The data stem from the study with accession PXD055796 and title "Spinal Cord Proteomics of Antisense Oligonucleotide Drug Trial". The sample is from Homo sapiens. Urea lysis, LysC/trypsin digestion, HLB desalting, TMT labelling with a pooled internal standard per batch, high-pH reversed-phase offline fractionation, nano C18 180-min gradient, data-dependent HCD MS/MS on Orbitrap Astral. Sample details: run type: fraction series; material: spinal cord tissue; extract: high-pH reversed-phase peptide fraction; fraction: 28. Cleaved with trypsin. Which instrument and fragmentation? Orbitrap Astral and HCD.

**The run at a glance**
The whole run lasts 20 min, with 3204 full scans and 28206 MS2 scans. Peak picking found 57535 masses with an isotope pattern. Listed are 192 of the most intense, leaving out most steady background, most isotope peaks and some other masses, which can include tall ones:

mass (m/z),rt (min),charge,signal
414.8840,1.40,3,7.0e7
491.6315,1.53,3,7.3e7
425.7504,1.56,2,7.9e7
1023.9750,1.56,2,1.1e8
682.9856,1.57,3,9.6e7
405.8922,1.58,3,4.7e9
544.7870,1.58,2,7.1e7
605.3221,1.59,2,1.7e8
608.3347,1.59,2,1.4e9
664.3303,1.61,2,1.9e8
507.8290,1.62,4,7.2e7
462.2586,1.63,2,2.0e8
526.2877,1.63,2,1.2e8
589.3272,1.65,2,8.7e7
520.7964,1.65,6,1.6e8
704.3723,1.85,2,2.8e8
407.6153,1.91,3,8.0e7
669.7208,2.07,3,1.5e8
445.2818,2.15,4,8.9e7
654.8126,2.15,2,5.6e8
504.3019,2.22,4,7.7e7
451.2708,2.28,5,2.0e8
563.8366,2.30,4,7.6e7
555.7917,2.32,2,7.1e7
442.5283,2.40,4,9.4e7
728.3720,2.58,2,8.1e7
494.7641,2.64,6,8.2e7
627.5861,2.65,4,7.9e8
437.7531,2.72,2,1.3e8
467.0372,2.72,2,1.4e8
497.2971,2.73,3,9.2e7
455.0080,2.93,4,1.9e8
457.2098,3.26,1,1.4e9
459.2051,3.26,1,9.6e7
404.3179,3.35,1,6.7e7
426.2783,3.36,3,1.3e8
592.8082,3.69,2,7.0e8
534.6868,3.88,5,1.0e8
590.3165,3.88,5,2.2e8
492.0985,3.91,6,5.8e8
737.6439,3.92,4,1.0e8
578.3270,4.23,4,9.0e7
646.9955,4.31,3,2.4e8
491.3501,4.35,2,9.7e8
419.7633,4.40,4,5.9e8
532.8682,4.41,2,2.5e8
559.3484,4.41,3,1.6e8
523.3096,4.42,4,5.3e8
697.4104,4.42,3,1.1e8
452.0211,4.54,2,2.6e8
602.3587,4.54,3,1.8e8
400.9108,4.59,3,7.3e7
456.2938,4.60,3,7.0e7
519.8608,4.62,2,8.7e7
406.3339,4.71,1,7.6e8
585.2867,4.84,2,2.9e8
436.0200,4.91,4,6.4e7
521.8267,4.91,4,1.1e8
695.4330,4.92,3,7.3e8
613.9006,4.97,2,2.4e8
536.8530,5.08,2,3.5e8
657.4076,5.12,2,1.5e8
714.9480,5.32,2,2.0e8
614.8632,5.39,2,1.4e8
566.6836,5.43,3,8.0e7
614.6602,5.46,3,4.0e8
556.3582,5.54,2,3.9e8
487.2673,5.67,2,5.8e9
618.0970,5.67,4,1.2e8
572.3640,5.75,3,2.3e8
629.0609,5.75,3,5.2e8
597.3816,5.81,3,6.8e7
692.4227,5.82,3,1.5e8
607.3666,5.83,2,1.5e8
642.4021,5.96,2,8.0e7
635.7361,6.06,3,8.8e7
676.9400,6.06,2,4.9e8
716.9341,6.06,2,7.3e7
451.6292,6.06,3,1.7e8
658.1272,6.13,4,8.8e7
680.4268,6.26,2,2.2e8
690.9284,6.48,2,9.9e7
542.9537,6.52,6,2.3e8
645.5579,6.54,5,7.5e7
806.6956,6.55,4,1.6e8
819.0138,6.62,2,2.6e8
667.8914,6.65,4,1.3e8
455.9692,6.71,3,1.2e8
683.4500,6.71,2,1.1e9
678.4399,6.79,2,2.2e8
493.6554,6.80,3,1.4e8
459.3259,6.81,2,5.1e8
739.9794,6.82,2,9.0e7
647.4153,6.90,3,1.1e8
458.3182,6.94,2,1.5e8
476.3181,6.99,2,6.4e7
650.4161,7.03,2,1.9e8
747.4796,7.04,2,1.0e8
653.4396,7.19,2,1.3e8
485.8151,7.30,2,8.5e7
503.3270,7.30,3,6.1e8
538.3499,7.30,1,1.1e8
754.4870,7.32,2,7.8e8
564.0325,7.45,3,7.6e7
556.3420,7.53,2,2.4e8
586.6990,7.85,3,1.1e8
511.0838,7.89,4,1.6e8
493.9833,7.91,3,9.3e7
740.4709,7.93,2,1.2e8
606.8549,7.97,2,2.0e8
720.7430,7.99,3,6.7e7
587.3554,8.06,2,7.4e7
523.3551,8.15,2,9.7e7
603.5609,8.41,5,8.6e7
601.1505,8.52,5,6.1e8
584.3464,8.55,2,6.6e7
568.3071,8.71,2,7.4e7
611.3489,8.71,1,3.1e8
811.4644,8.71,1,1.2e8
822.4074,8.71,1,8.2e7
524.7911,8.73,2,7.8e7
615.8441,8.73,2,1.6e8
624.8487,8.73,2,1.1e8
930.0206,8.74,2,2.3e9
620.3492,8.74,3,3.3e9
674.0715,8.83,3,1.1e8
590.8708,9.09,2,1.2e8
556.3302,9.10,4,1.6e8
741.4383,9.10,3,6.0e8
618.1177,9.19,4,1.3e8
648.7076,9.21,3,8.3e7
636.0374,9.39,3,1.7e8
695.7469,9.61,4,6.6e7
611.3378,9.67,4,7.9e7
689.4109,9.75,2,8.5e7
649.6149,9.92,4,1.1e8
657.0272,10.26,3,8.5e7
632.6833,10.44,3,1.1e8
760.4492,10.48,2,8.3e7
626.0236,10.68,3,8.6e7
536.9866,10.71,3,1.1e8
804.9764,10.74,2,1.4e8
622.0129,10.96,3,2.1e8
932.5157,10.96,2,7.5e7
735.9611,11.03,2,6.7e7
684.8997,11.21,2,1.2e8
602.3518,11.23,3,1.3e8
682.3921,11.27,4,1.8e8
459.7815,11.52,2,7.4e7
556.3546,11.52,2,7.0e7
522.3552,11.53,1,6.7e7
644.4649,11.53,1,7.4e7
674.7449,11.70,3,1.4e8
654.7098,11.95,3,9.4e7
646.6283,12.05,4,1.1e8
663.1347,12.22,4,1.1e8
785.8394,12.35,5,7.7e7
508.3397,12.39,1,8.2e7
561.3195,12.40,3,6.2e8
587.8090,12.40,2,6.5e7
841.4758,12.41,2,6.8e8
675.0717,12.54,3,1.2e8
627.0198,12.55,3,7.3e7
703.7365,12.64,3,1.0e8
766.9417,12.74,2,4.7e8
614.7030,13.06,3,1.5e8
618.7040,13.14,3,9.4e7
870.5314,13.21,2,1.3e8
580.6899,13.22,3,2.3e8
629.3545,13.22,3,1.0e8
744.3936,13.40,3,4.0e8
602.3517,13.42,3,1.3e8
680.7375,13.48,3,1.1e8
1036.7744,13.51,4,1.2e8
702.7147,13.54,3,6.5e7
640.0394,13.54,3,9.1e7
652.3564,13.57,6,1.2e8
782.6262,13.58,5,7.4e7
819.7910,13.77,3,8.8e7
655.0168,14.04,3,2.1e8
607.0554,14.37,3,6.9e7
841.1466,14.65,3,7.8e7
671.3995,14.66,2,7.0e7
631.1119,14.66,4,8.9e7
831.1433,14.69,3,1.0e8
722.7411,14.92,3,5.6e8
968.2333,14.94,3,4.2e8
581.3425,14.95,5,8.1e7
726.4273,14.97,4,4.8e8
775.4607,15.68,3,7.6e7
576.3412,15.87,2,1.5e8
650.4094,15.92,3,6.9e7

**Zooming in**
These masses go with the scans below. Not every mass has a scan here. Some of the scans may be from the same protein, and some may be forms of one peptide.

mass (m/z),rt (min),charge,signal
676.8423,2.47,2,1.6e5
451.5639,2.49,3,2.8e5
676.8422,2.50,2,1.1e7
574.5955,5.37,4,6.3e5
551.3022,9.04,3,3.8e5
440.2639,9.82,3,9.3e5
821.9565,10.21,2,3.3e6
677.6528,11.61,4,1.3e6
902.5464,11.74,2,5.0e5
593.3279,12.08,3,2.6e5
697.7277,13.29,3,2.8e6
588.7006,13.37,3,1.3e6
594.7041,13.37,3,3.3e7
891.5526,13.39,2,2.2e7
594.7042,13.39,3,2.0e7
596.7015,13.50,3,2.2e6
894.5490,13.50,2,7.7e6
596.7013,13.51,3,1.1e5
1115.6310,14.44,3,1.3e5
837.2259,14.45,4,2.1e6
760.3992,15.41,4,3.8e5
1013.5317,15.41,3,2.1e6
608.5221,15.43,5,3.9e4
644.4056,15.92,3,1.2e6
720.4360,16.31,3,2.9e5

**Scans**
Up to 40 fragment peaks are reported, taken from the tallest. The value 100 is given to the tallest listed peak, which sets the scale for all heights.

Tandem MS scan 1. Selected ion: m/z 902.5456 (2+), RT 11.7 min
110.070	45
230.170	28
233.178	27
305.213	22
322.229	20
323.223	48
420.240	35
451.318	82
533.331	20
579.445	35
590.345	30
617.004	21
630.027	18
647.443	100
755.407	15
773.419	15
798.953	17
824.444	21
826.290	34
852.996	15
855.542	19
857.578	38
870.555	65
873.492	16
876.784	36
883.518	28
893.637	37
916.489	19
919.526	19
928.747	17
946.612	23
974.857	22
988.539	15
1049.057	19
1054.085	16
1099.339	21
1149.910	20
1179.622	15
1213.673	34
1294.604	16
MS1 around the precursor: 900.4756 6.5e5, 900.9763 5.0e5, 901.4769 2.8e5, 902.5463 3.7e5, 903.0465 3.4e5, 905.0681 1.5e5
Fragment annotation:
m/z 451.318: y1 +K(tmtpro)
m/z 647.443: y3 +PV
m/z 857.578: y5 +PL
m/z 420.240: b1 +(tmtpro)-D
m/z 533.331: b2 +L
m/z 590.345: b3 +G
m/z 883.518: b6-CH4SO
m/z 305.213: intact tag
Top candidate: (tmtpro)-DLGPM(ox)IPLPVK(tmtpro)
Chance of being right: 0.99
Source protein: Microtubule-associated protein 6 (MAP6, Q96JE9)

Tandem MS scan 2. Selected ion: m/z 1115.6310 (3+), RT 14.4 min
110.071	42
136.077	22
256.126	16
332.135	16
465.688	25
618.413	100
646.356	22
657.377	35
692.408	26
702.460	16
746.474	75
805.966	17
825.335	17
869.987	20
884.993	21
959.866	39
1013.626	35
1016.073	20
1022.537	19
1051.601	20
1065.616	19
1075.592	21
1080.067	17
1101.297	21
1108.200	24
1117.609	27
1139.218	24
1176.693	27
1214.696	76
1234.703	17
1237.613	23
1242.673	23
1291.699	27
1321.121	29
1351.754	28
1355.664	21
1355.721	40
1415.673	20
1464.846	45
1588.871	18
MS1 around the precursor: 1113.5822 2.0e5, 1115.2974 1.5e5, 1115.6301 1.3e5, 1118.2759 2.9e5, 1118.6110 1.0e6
Fragment annotation:
m/z 1214.696: y10
m/z 1351.754: y11 +H
m/z 1464.846: y12 +L
m/z 1016.073: y17++
m/z 618.413: b3 +(tmtpro)-TVI
m/z 746.474: b4 +Q
m/z 1013.626: b7 +PGI
m/z 1176.693: b8 +Y
m/z 657.377: b9++ +H
m/z 1065.616: b16++
m/z 1075.592: y18-H2O++
m/z 1242.673: y21-NH3++
m/z 110.071: Imm-H
m/z 136.077: Imm-Y
Top candidate: (tmtpro)-TVIQPGIYHPDIQLLHPINLEFLVNR with an M+1 precursor
Chance of being right: 0.90
Source protein: Intermembrane lipid transfer protein VPS13C (VPS13C, Q709C8)

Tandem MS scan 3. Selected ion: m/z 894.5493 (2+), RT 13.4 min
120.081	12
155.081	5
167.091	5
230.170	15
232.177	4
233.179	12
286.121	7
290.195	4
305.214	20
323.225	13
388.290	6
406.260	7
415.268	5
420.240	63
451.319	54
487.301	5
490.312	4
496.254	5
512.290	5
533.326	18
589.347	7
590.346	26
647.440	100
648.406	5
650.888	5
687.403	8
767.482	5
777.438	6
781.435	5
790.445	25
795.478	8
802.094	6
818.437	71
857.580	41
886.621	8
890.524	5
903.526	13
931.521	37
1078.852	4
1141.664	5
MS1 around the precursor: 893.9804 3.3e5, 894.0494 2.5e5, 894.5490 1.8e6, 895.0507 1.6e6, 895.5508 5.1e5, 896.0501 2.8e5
Against scan 1, this peptide measures about 15.99 Da lighter. Shared peaks include scan 1's b1, b2, b3, y1, y3 and y5.
Fragment annotation:
m/z 451.319: y1 +K(tmtpro)
m/z 647.440: y3 +PV
m/z 857.580: y5 +PL
m/z 420.240: b1 +(tmtpro)-D
m/z 533.326: b2 +L
m/z 590.346: b3 +G
m/z 687.403: b4 +P
m/z 818.437: b5 +M
m/z 931.521: b6 +I
m/z 1141.664: b8 +PL
m/z 790.445: a5
m/z 903.526: a6
m/z 155.081: int GP
m/z 286.121: int GPM
m/z 305.214: intact tag
Top candidate: (tmtpro)-DLGPMIPLPVK(tmtpro)
Chance of being right: 0.99
Source protein: Microtubule-associated protein 6 (MAP6, Q96JE9)

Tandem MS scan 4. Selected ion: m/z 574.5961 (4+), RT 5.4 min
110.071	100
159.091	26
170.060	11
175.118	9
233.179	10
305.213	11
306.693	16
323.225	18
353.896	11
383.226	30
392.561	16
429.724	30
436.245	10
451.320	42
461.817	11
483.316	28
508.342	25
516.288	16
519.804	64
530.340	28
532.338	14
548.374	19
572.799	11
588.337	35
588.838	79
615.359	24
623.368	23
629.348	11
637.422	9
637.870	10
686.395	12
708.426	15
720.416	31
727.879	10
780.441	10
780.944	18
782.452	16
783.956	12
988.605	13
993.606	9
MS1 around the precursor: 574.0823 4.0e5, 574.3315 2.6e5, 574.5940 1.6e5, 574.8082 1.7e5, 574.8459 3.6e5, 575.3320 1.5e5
Fragment annotation:
m/z 451.320: y1 +K(tmtpro)
m/z 548.374: y2 +P
m/z 306.693: b3++ +(tmtpro)-IHG
m/z 429.724: b5++ +MD
m/z 110.071: Imm-H
m/z 305.213: intact tag
Top candidate: (tmtpro)-IHGMDASISVK(tmtpro)PK(tmtpro)
Chance of being right: 0.90
Source protein: Intermembrane lipid transfer protein VPS13C (VPS13C, Q709C8)

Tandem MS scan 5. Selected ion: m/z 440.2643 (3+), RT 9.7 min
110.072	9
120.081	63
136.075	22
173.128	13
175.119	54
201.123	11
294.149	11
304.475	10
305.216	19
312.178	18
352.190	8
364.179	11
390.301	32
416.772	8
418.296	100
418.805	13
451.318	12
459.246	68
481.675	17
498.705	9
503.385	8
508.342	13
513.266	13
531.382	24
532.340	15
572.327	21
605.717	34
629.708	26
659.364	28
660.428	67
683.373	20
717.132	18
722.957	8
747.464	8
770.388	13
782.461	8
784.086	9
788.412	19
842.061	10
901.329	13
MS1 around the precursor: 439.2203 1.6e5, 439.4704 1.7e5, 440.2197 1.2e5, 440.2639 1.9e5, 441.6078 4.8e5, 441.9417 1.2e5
Fragment annotation:
m/z 175.119: y1 +R
m/z 312.178: y2 +H
m/z 459.246: y3 +F
m/z 572.327: y4 +I
m/z 659.364: y5 +S
m/z 788.412: y6 +E
m/z 418.296: b1 +(tmtpro)-L
m/z 531.382: b2 +L
m/z 660.428: b3 +E
m/z 747.464: b4 +S
m/z 770.388: y6-H2O
m/z 390.301: a1
m/z 503.385: a2
m/z 173.128: int SI-CO
m/z 201.123: int SI
m/z 110.072: Imm-H
m/z 120.081: Imm-F
m/z 305.216: intact tag
Top candidate: (tmtpro)-LLESIFHR
Chance of being right: 0.99
Source protein: Ubiquitin-conjugating enzyme E2 Q1 (UBE2Q1, Q7Z7E8)

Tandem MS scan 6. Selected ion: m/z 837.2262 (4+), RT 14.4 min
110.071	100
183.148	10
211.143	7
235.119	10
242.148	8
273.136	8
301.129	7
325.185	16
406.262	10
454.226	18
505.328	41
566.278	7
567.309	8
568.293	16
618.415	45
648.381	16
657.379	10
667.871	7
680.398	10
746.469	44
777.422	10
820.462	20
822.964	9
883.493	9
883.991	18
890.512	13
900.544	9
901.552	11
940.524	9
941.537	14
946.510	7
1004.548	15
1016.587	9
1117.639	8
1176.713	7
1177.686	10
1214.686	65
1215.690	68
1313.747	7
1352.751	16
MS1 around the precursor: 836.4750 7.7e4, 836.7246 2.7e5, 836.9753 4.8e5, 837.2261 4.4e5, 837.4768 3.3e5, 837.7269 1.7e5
Fragment annotation:
m/z 648.381: y5
m/z 777.422: y6 +E
m/z 890.512: y7 +L
m/z 1004.548: y8 +N
m/z 1117.639: y9 +I
m/z 1214.686: y10 +P
m/z 406.262: b1 +(tmtpro)-T
m/z 505.328: b2 +V
m/z 618.415: b3 +I
m/z 746.469: b4 +Q
m/z 900.544: b6 +PG
m/z 1313.747: b9 +IYH
m/z 657.379: b9++
m/z 883.991: b13++
m/z 940.524: b14++ +L
m/z 667.871: y11-NH3++
m/z 183.148: int PI-CO
m/z 211.143: int PI
m/z 235.119: int HP
m/z 242.148: int IQ
m/z 273.136: int YH-CO
m/z 301.129: int YH
m/z 325.185: int PIN
m/z 454.226: int PDIQ
m/z 567.309: int PDIQL
m/z 680.398: int PDIQLL
m/z 110.071: Imm-H
m/z 901.552: b6 isotope
m/z 1215.690: y10 isotope
Top candidate: (tmtpro)-TVIQPGIYHPDIQLLHPINLEFLVNR with an M+2 precursor
Chance of being right: 0.99
Source protein: Intermembrane lipid transfer protein VPS13C (VPS13C, Q709C8)

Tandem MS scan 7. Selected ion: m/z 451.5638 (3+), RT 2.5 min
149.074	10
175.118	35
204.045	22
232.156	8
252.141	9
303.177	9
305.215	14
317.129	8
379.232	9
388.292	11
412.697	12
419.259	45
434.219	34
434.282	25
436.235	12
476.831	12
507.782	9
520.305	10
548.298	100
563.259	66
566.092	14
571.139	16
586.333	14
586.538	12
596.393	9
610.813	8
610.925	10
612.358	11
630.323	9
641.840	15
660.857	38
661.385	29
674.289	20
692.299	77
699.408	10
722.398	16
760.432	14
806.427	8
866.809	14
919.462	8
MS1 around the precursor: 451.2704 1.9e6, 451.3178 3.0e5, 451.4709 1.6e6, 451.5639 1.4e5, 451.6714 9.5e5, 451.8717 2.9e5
Fragment annotation:
m/z 175.118: y1 +R
m/z 303.177: y2 +Q
m/z 434.219: y3 +M
m/z 563.259: y4 +E
m/z 692.299: y5 +E
m/z 419.259: b1 +(tmtpro)-N
m/z 548.298: b2 +E
m/z 661.385: b3 +L
m/z 919.462: b5 +EE
m/z 674.289: y5-H2O
m/z 520.305: a2
m/z 305.215: intact tag
Top candidate: (tmtpro)-NELEEMQR
Chance of being right: 0.99
Source protein: Synaptosomal-associated protein 25 (SNAP25, P60880)

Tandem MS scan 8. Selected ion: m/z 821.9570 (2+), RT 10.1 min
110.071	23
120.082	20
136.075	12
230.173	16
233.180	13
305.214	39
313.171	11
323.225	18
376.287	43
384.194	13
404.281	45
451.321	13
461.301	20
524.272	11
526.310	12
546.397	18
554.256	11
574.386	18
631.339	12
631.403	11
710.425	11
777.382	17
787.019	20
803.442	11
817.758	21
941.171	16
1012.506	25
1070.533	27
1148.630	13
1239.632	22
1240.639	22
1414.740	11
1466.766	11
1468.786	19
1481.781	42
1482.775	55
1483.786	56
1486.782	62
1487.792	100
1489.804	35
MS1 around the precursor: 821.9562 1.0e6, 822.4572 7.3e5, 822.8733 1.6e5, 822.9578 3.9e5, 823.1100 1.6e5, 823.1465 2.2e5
Fragment annotation:
m/z 1012.506: y10
m/z 1239.632: y13 +GLG
m/z 404.281: b1 +(tmtpro)-V
m/z 461.301: b2 +G
m/z 574.386: b3 +L
m/z 631.403: b4 +G
m/z 1468.786: b13
m/z 376.287: a1
m/z 546.397: a3
m/z 305.214: intact tag
m/z 1240.639: y13 isotope
Top candidate: (tmtpro)-VGLGPGPMGLMGPR
Chance of being right: 0.70
Source protein: Collagen alpha-2(I) chain (COL1A2, P08123), if the peptide is right

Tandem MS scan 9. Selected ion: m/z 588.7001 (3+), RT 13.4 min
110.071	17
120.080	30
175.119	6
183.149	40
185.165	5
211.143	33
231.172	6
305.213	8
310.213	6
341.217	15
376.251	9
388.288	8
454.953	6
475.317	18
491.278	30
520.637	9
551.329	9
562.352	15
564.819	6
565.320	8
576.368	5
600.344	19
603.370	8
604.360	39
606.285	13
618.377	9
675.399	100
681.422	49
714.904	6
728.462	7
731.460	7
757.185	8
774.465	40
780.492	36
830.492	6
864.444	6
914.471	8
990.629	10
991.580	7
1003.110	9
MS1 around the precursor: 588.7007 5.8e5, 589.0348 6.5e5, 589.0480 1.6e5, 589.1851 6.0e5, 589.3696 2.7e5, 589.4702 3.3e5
Fragment annotation:
m/z 681.422: y3 +FT(-h2o)K(tmtpro)
m/z 341.217: y3++
m/z 780.492: y4 +V
m/z 990.629: y6 +PL
m/z 376.251: b1 +(tmtpro)-A
m/z 491.278: b2 +D
m/z 604.360: b3 +I
m/z 675.399: b4 +A
m/z 774.465: b5 +V
m/z 576.368: a3
m/z 183.149: int PL-CO
m/z 211.143: int PL
m/z 310.213: int VPL
m/z 120.080: Imm-F
m/z 305.213: intact tag
Top candidate: (tmtpro)-ADIAVPLVFT(-h2o)K(tmtpro)
Chance of being right: 0.90
Source protein: Microtubule-associated protein 6 (MAP6, Q96JE9)

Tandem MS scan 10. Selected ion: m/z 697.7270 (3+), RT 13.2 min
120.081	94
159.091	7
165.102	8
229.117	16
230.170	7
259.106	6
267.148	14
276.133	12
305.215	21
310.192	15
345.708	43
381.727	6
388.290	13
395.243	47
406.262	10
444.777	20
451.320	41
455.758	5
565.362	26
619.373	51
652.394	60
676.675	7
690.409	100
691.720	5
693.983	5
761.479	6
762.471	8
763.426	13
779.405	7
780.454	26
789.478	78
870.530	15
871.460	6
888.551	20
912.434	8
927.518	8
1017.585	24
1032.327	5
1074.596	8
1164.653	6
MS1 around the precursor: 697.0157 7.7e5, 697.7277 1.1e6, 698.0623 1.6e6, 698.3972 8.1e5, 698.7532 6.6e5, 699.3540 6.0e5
Fragment annotation:
m/z 451.320: y1 +K(tmtpro)
m/z 565.362: y2 +N
m/z 652.394: y3 +S
m/z 780.454: y4 +Q
m/z 927.518: y5 +F
m/z 1074.596: y6 +F
m/z 406.262: b1 +(tmtpro)-T
m/z 619.373: b3 +VN
m/z 690.409: b4 +A
m/z 789.478: b5 +V
m/z 888.551: b6 +V
m/z 1017.585: b7 +E
m/z 1164.653: b8 +F
m/z 763.426: y4-NH3
m/z 381.727: y4-H2O++
m/z 870.530: b6-H2O
m/z 761.479: a5
m/z 691.720: p-H2O+++
m/z 229.117: int VE
m/z 276.133: int FQ
m/z 120.081: Imm-F
m/z 305.215: intact tag
Top candidate: (tmtpro)-TVNAVVEFFQSNK(tmtpro)
Chance of being right: 0.99
Source protein: Intermembrane lipid transfer protein VPS13C (VPS13C, Q709C8)

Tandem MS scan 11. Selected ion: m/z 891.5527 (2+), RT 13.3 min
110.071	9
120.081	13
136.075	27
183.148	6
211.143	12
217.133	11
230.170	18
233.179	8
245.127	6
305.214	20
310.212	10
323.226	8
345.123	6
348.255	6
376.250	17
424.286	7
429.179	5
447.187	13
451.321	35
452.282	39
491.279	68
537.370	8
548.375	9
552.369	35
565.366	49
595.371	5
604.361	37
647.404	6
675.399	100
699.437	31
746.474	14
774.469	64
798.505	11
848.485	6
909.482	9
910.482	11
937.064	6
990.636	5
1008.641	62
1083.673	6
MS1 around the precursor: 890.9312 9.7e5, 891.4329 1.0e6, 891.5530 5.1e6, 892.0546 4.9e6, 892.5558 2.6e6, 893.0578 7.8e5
Against scan 9, the neutral mass is about 18.01 Da heavier. The peaks in common include scan 9's b1, b2, b3, b4 and b5. Moved by the same mass: that scan's y3 to 699.437, y4 to 798.505, y6 to 1008.641.
Fragment annotation:
m/z 451.321: y1 +K(tmtpro)
m/z 552.369: y2 +T
m/z 699.437: y3 +F
m/z 798.505: y4 +V
m/z 1008.641: y6 +PL
m/z 376.250: b1 +(tmtpro)-A
m/z 491.279: b2 +D
m/z 604.361: b3 +I
m/z 675.399: b4 +A
m/z 774.469: b5 +V
m/z 1083.673: b8 +PLV
m/z 990.636: y6-H2O
m/z 348.255: a1
m/z 647.404: a4
m/z 746.474: a5
m/z 183.148: int PL-CO
m/z 211.143: int PL
m/z 310.212: int VPL
m/z 120.081: Imm-F
m/z 305.214: intact tag
Top candidate: (tmtpro)-ADIAVPLVFTK(tmtpro)
Chance of being right: 0.99
Source protein: Microtubule-associated protein 6 (MAP6, Q96JE9)

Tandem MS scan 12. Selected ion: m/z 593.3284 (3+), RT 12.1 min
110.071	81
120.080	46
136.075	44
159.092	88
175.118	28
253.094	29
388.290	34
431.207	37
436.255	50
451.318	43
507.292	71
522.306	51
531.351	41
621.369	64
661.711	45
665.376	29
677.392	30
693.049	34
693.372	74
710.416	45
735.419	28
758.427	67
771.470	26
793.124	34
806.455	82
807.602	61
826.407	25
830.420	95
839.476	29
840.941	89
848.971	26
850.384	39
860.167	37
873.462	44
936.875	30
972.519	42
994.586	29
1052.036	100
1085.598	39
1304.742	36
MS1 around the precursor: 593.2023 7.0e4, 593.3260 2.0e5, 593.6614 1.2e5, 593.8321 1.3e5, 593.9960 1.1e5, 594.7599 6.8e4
Fragment annotation:
m/z 175.118: y1 +R
m/z 522.306: y4 +YAI
m/z 621.369: y5 +V
m/z 758.427: y6 +H
m/z 873.462: y7 +D
m/z 972.519: y8 +V
m/z 1085.598: y9 +L
m/z 436.255: b1 +(tmtpro)-M
m/z 507.292: b2 +A
m/z 693.372: b3 +W
m/z 806.455: b4 +L
m/z 665.376: a3
m/z 253.094: int DH
m/z 110.071: Imm-H
m/z 136.075: Imm-Y
m/z 159.092: Imm-W
Top candidate: (tmtpro)-MAWLVDHVYAIR
Chance of being right: 0.99
Source protein: Serine/threonine-protein phosphatase 2A 65 kDa regulatory subunit A alpha isoform (PPP2R1A, P30153) (or a close relative)

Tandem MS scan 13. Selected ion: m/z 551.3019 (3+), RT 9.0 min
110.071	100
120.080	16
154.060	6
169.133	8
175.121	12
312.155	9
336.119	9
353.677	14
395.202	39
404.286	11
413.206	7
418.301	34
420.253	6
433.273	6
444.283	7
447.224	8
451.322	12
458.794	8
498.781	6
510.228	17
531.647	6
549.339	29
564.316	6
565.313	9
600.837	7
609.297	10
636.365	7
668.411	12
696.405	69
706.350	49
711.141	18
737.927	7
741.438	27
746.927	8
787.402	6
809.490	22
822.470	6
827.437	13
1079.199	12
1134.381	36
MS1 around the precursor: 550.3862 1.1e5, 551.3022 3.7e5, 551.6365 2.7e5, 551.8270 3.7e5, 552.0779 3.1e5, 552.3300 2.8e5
Fragment annotation:
m/z 175.121: y1 +R
m/z 395.202: y3 +YG
m/z 510.228: y4 +D
m/z 609.297: y5 +V
m/z 706.350: y6 +P
m/z 353.677: y6++
m/z 418.301: b1 +(tmtpro)-L
m/z 549.339: b2 +M
m/z 696.405: b3 +F
m/z 809.490: b4 +L
m/z 413.206: y7-H2O++
m/z 668.411: a3
m/z 312.155: int PVD
m/z 336.119: int DYG
m/z 110.071: Imm-H
m/z 120.080: Imm-F
Top candidate: (tmtpro)-LMFLHPVDYGR
Chance of being right: 0.99
Source protein: Nonsense-mediated mRNA decay factor SMG5 (SMG5, Q9UPR3)

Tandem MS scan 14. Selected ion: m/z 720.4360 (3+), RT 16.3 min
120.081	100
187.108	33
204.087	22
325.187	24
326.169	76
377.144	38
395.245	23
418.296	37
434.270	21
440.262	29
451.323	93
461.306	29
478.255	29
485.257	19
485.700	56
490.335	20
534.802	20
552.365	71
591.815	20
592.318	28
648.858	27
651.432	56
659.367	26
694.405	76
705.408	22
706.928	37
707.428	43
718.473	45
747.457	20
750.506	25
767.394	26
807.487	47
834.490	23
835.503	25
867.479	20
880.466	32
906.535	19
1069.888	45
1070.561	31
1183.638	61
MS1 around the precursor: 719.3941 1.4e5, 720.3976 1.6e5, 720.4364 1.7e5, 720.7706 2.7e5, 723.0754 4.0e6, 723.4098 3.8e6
Fragment annotation:
m/z 451.323: y1 +K(tmtpro)
m/z 552.365: y2 +T
m/z 651.432: y3 +V
m/z 750.506: y4 +V
m/z 694.405: b3 +(tmtpro)-EIF
m/z 807.487: b4 +L
m/z 1183.638: b7 +FND
m/z 377.144: int FND
m/z 120.081: Imm-F
Top candidate: (tmtpro)-EIFLFNDLLVVTK(tmtpro)
Chance of being right: 0.98
Source protein: IQ motif and SEC7 domain-containing protein 1 (IQSEC1, Q6DN90)

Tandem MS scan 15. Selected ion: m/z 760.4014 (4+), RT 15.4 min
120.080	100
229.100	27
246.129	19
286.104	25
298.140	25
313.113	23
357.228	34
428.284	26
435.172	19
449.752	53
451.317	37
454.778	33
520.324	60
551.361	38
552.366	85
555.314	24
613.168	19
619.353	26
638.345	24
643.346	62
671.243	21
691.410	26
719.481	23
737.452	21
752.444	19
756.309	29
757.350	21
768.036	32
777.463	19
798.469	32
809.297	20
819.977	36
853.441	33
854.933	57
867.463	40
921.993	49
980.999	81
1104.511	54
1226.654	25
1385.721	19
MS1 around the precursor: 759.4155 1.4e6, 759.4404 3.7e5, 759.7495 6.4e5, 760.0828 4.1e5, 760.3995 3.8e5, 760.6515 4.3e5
Fragment annotation:
m/z 451.317: y1 +K(tmtpro)
m/z 552.366: y2 +T
m/z 1226.654: y8
m/z 638.345: b3 +(tmtpro)-MTT
m/z 120.080: Imm-F
Top candidate: (tmtpro)-MTTLFC(cam)INVLSEVC(cam)GQDITTK(tmtpro)
Chance of being right: 0.60
Source protein: Serine/threonine-protein phosphatase 2A 65 kDa regulatory subunit A alpha isoform (PPP2R1A, P30153), if the peptide is right

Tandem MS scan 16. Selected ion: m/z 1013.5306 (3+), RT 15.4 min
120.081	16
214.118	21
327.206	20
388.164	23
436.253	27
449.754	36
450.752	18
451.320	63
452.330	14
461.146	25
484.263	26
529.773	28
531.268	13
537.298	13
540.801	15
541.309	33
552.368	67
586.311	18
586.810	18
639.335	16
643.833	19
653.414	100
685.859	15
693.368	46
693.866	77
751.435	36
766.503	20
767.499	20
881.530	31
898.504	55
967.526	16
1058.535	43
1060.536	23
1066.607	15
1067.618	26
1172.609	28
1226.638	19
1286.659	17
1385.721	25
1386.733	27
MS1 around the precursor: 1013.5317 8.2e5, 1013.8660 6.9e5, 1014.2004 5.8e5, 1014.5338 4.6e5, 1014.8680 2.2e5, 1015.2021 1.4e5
Fragment annotation:
m/z 451.320: y1 +K(tmtpro)
m/z 552.368: y2 +T
m/z 653.414: y3 +T
m/z 766.503: y4 +I
m/z 881.530: y5 +D
m/z 1066.607: y7 +GQ
m/z 1226.638: y8 +C(cam)
m/z 436.253: b1 +(tmtpro)-M
m/z 537.298: b2 +T
m/z 751.435: b4 +TL
m/z 898.504: b5 +F
m/z 1058.535: b6 +C(cam)
m/z 214.118: int NV
m/z 388.164: int C(cam)IN
m/z 461.146: int C(cam)GQD
m/z 120.081: Imm-F
Top candidate: (tmtpro)-MTTLFC(cam)INVLSEVC(cam)GQDITTK(tmtpro)
Chance of being right: 0.99
Source protein: Serine/threonine-protein phosphatase 2A 65 kDa regulatory subunit A alpha isoform (PPP2R1A, P30153)

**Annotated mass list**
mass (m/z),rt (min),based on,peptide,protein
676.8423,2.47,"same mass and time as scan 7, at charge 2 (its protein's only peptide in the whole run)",(tmtpro)-NELEEMQR,SNAP25 (rests on one peptide)
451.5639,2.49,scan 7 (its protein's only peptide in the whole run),(tmtpro)-NELEEMQR,SNAP25 (rests on one peptide)
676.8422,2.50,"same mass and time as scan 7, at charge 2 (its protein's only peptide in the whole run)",(tmtpro)-NELEEMQR,SNAP25 (rests on one peptide)
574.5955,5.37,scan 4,(tmtpro)-IHGMDASISVK(tmtpro)PK(tmtpro),VPS13C
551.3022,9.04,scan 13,(tmtpro)-LMFLHPVDYGR,SMG5
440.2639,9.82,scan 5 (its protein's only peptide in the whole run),(tmtpro)-LLESIFHR,UBE2Q1 (rests on one peptide)
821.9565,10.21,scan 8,(tmtpro)-VGLGPGPMGLMGPR (uncertain),"COL1A2, if the peptide is right"
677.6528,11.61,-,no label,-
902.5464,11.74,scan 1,(tmtpro)-DLGPM(ox)IPLPVK(tmtpro),MAP6
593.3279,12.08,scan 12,(tmtpro)-MAWLVDHVYAIR,PPP2R1A (or a close relative)
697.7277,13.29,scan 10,(tmtpro)-TVNAVVEFFQSNK(tmtpro),VPS13C
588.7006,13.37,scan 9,(tmtpro)-ADIAVPLVFT(-h2o)K(tmtpro),MAP6
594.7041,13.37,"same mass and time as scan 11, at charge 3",(tmtpro)-ADIAVPLVFTK(tmtpro),MAP6
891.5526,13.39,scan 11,(tmtpro)-ADIAVPLVFTK(tmtpro),MAP6
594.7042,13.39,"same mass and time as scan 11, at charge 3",(tmtpro)-ADIAVPLVFTK(tmtpro),MAP6
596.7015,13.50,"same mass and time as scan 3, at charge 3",(tmtpro)-DLGPMIPLPVK(tmtpro),MAP6
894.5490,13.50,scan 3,(tmtpro)-DLGPMIPLPVK(tmtpro),MAP6
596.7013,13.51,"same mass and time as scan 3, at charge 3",(tmtpro)-DLGPMIPLPVK(tmtpro),MAP6
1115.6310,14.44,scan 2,(tmtpro)-TVIQPGIYHPDIQLLHPINLEFLVNR with an M+1 precursor,VPS13C
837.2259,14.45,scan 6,(tmtpro)-TVIQPGIYHPDIQLLHPINLEFLVNR with an M+2 precursor,VPS13C
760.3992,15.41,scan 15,(tmtpro)-MTTLFC(cam)INVLSEVC(cam)GQDITTK(tmtpro) (uncertain),"PPP2R1A, if the peptide is right"
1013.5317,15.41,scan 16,(tmtpro)-MTTLFC(cam)INVLSEVC(cam)GQDITTK(tmtpro),PPP2R1A
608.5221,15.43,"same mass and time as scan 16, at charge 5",(tmtpro)-MTTLFC(cam)INVLSEVC(cam)GQDITTK(tmtpro),PPP2R1A
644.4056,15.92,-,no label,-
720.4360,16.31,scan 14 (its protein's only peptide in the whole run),(tmtpro)-EIFLFNDLLVVTK(tmtpro),IQSEC1 (rests on one peptide)

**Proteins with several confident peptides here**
- Scans 1, 3, 9 and 11: 2 peptides of Microtubule-associated protein 6 (MAP6, Q96JE9). These scans cover residues 22-32 and 495-505 of its 813 residues.
- Scans 2, 4, 6 and 10: 3 peptides of Intermembrane lipid transfer protein VPS13C (VPS13C, Q709C8). These scans cover residues 640-652, 1304-1329 and 1624-1636 of its 3753 residues.
- Scans 12 and 16: 2 peptides of Serine/threonine-protein phosphatase 2A 65 kDa regulatory subunit A alpha isoform (PPP2R1A, P30153). These scans cover residues 448-459 and 499-519 of its 589 residues. 1 of the peptides could also come from a close relative. Scan 15 may belong here too.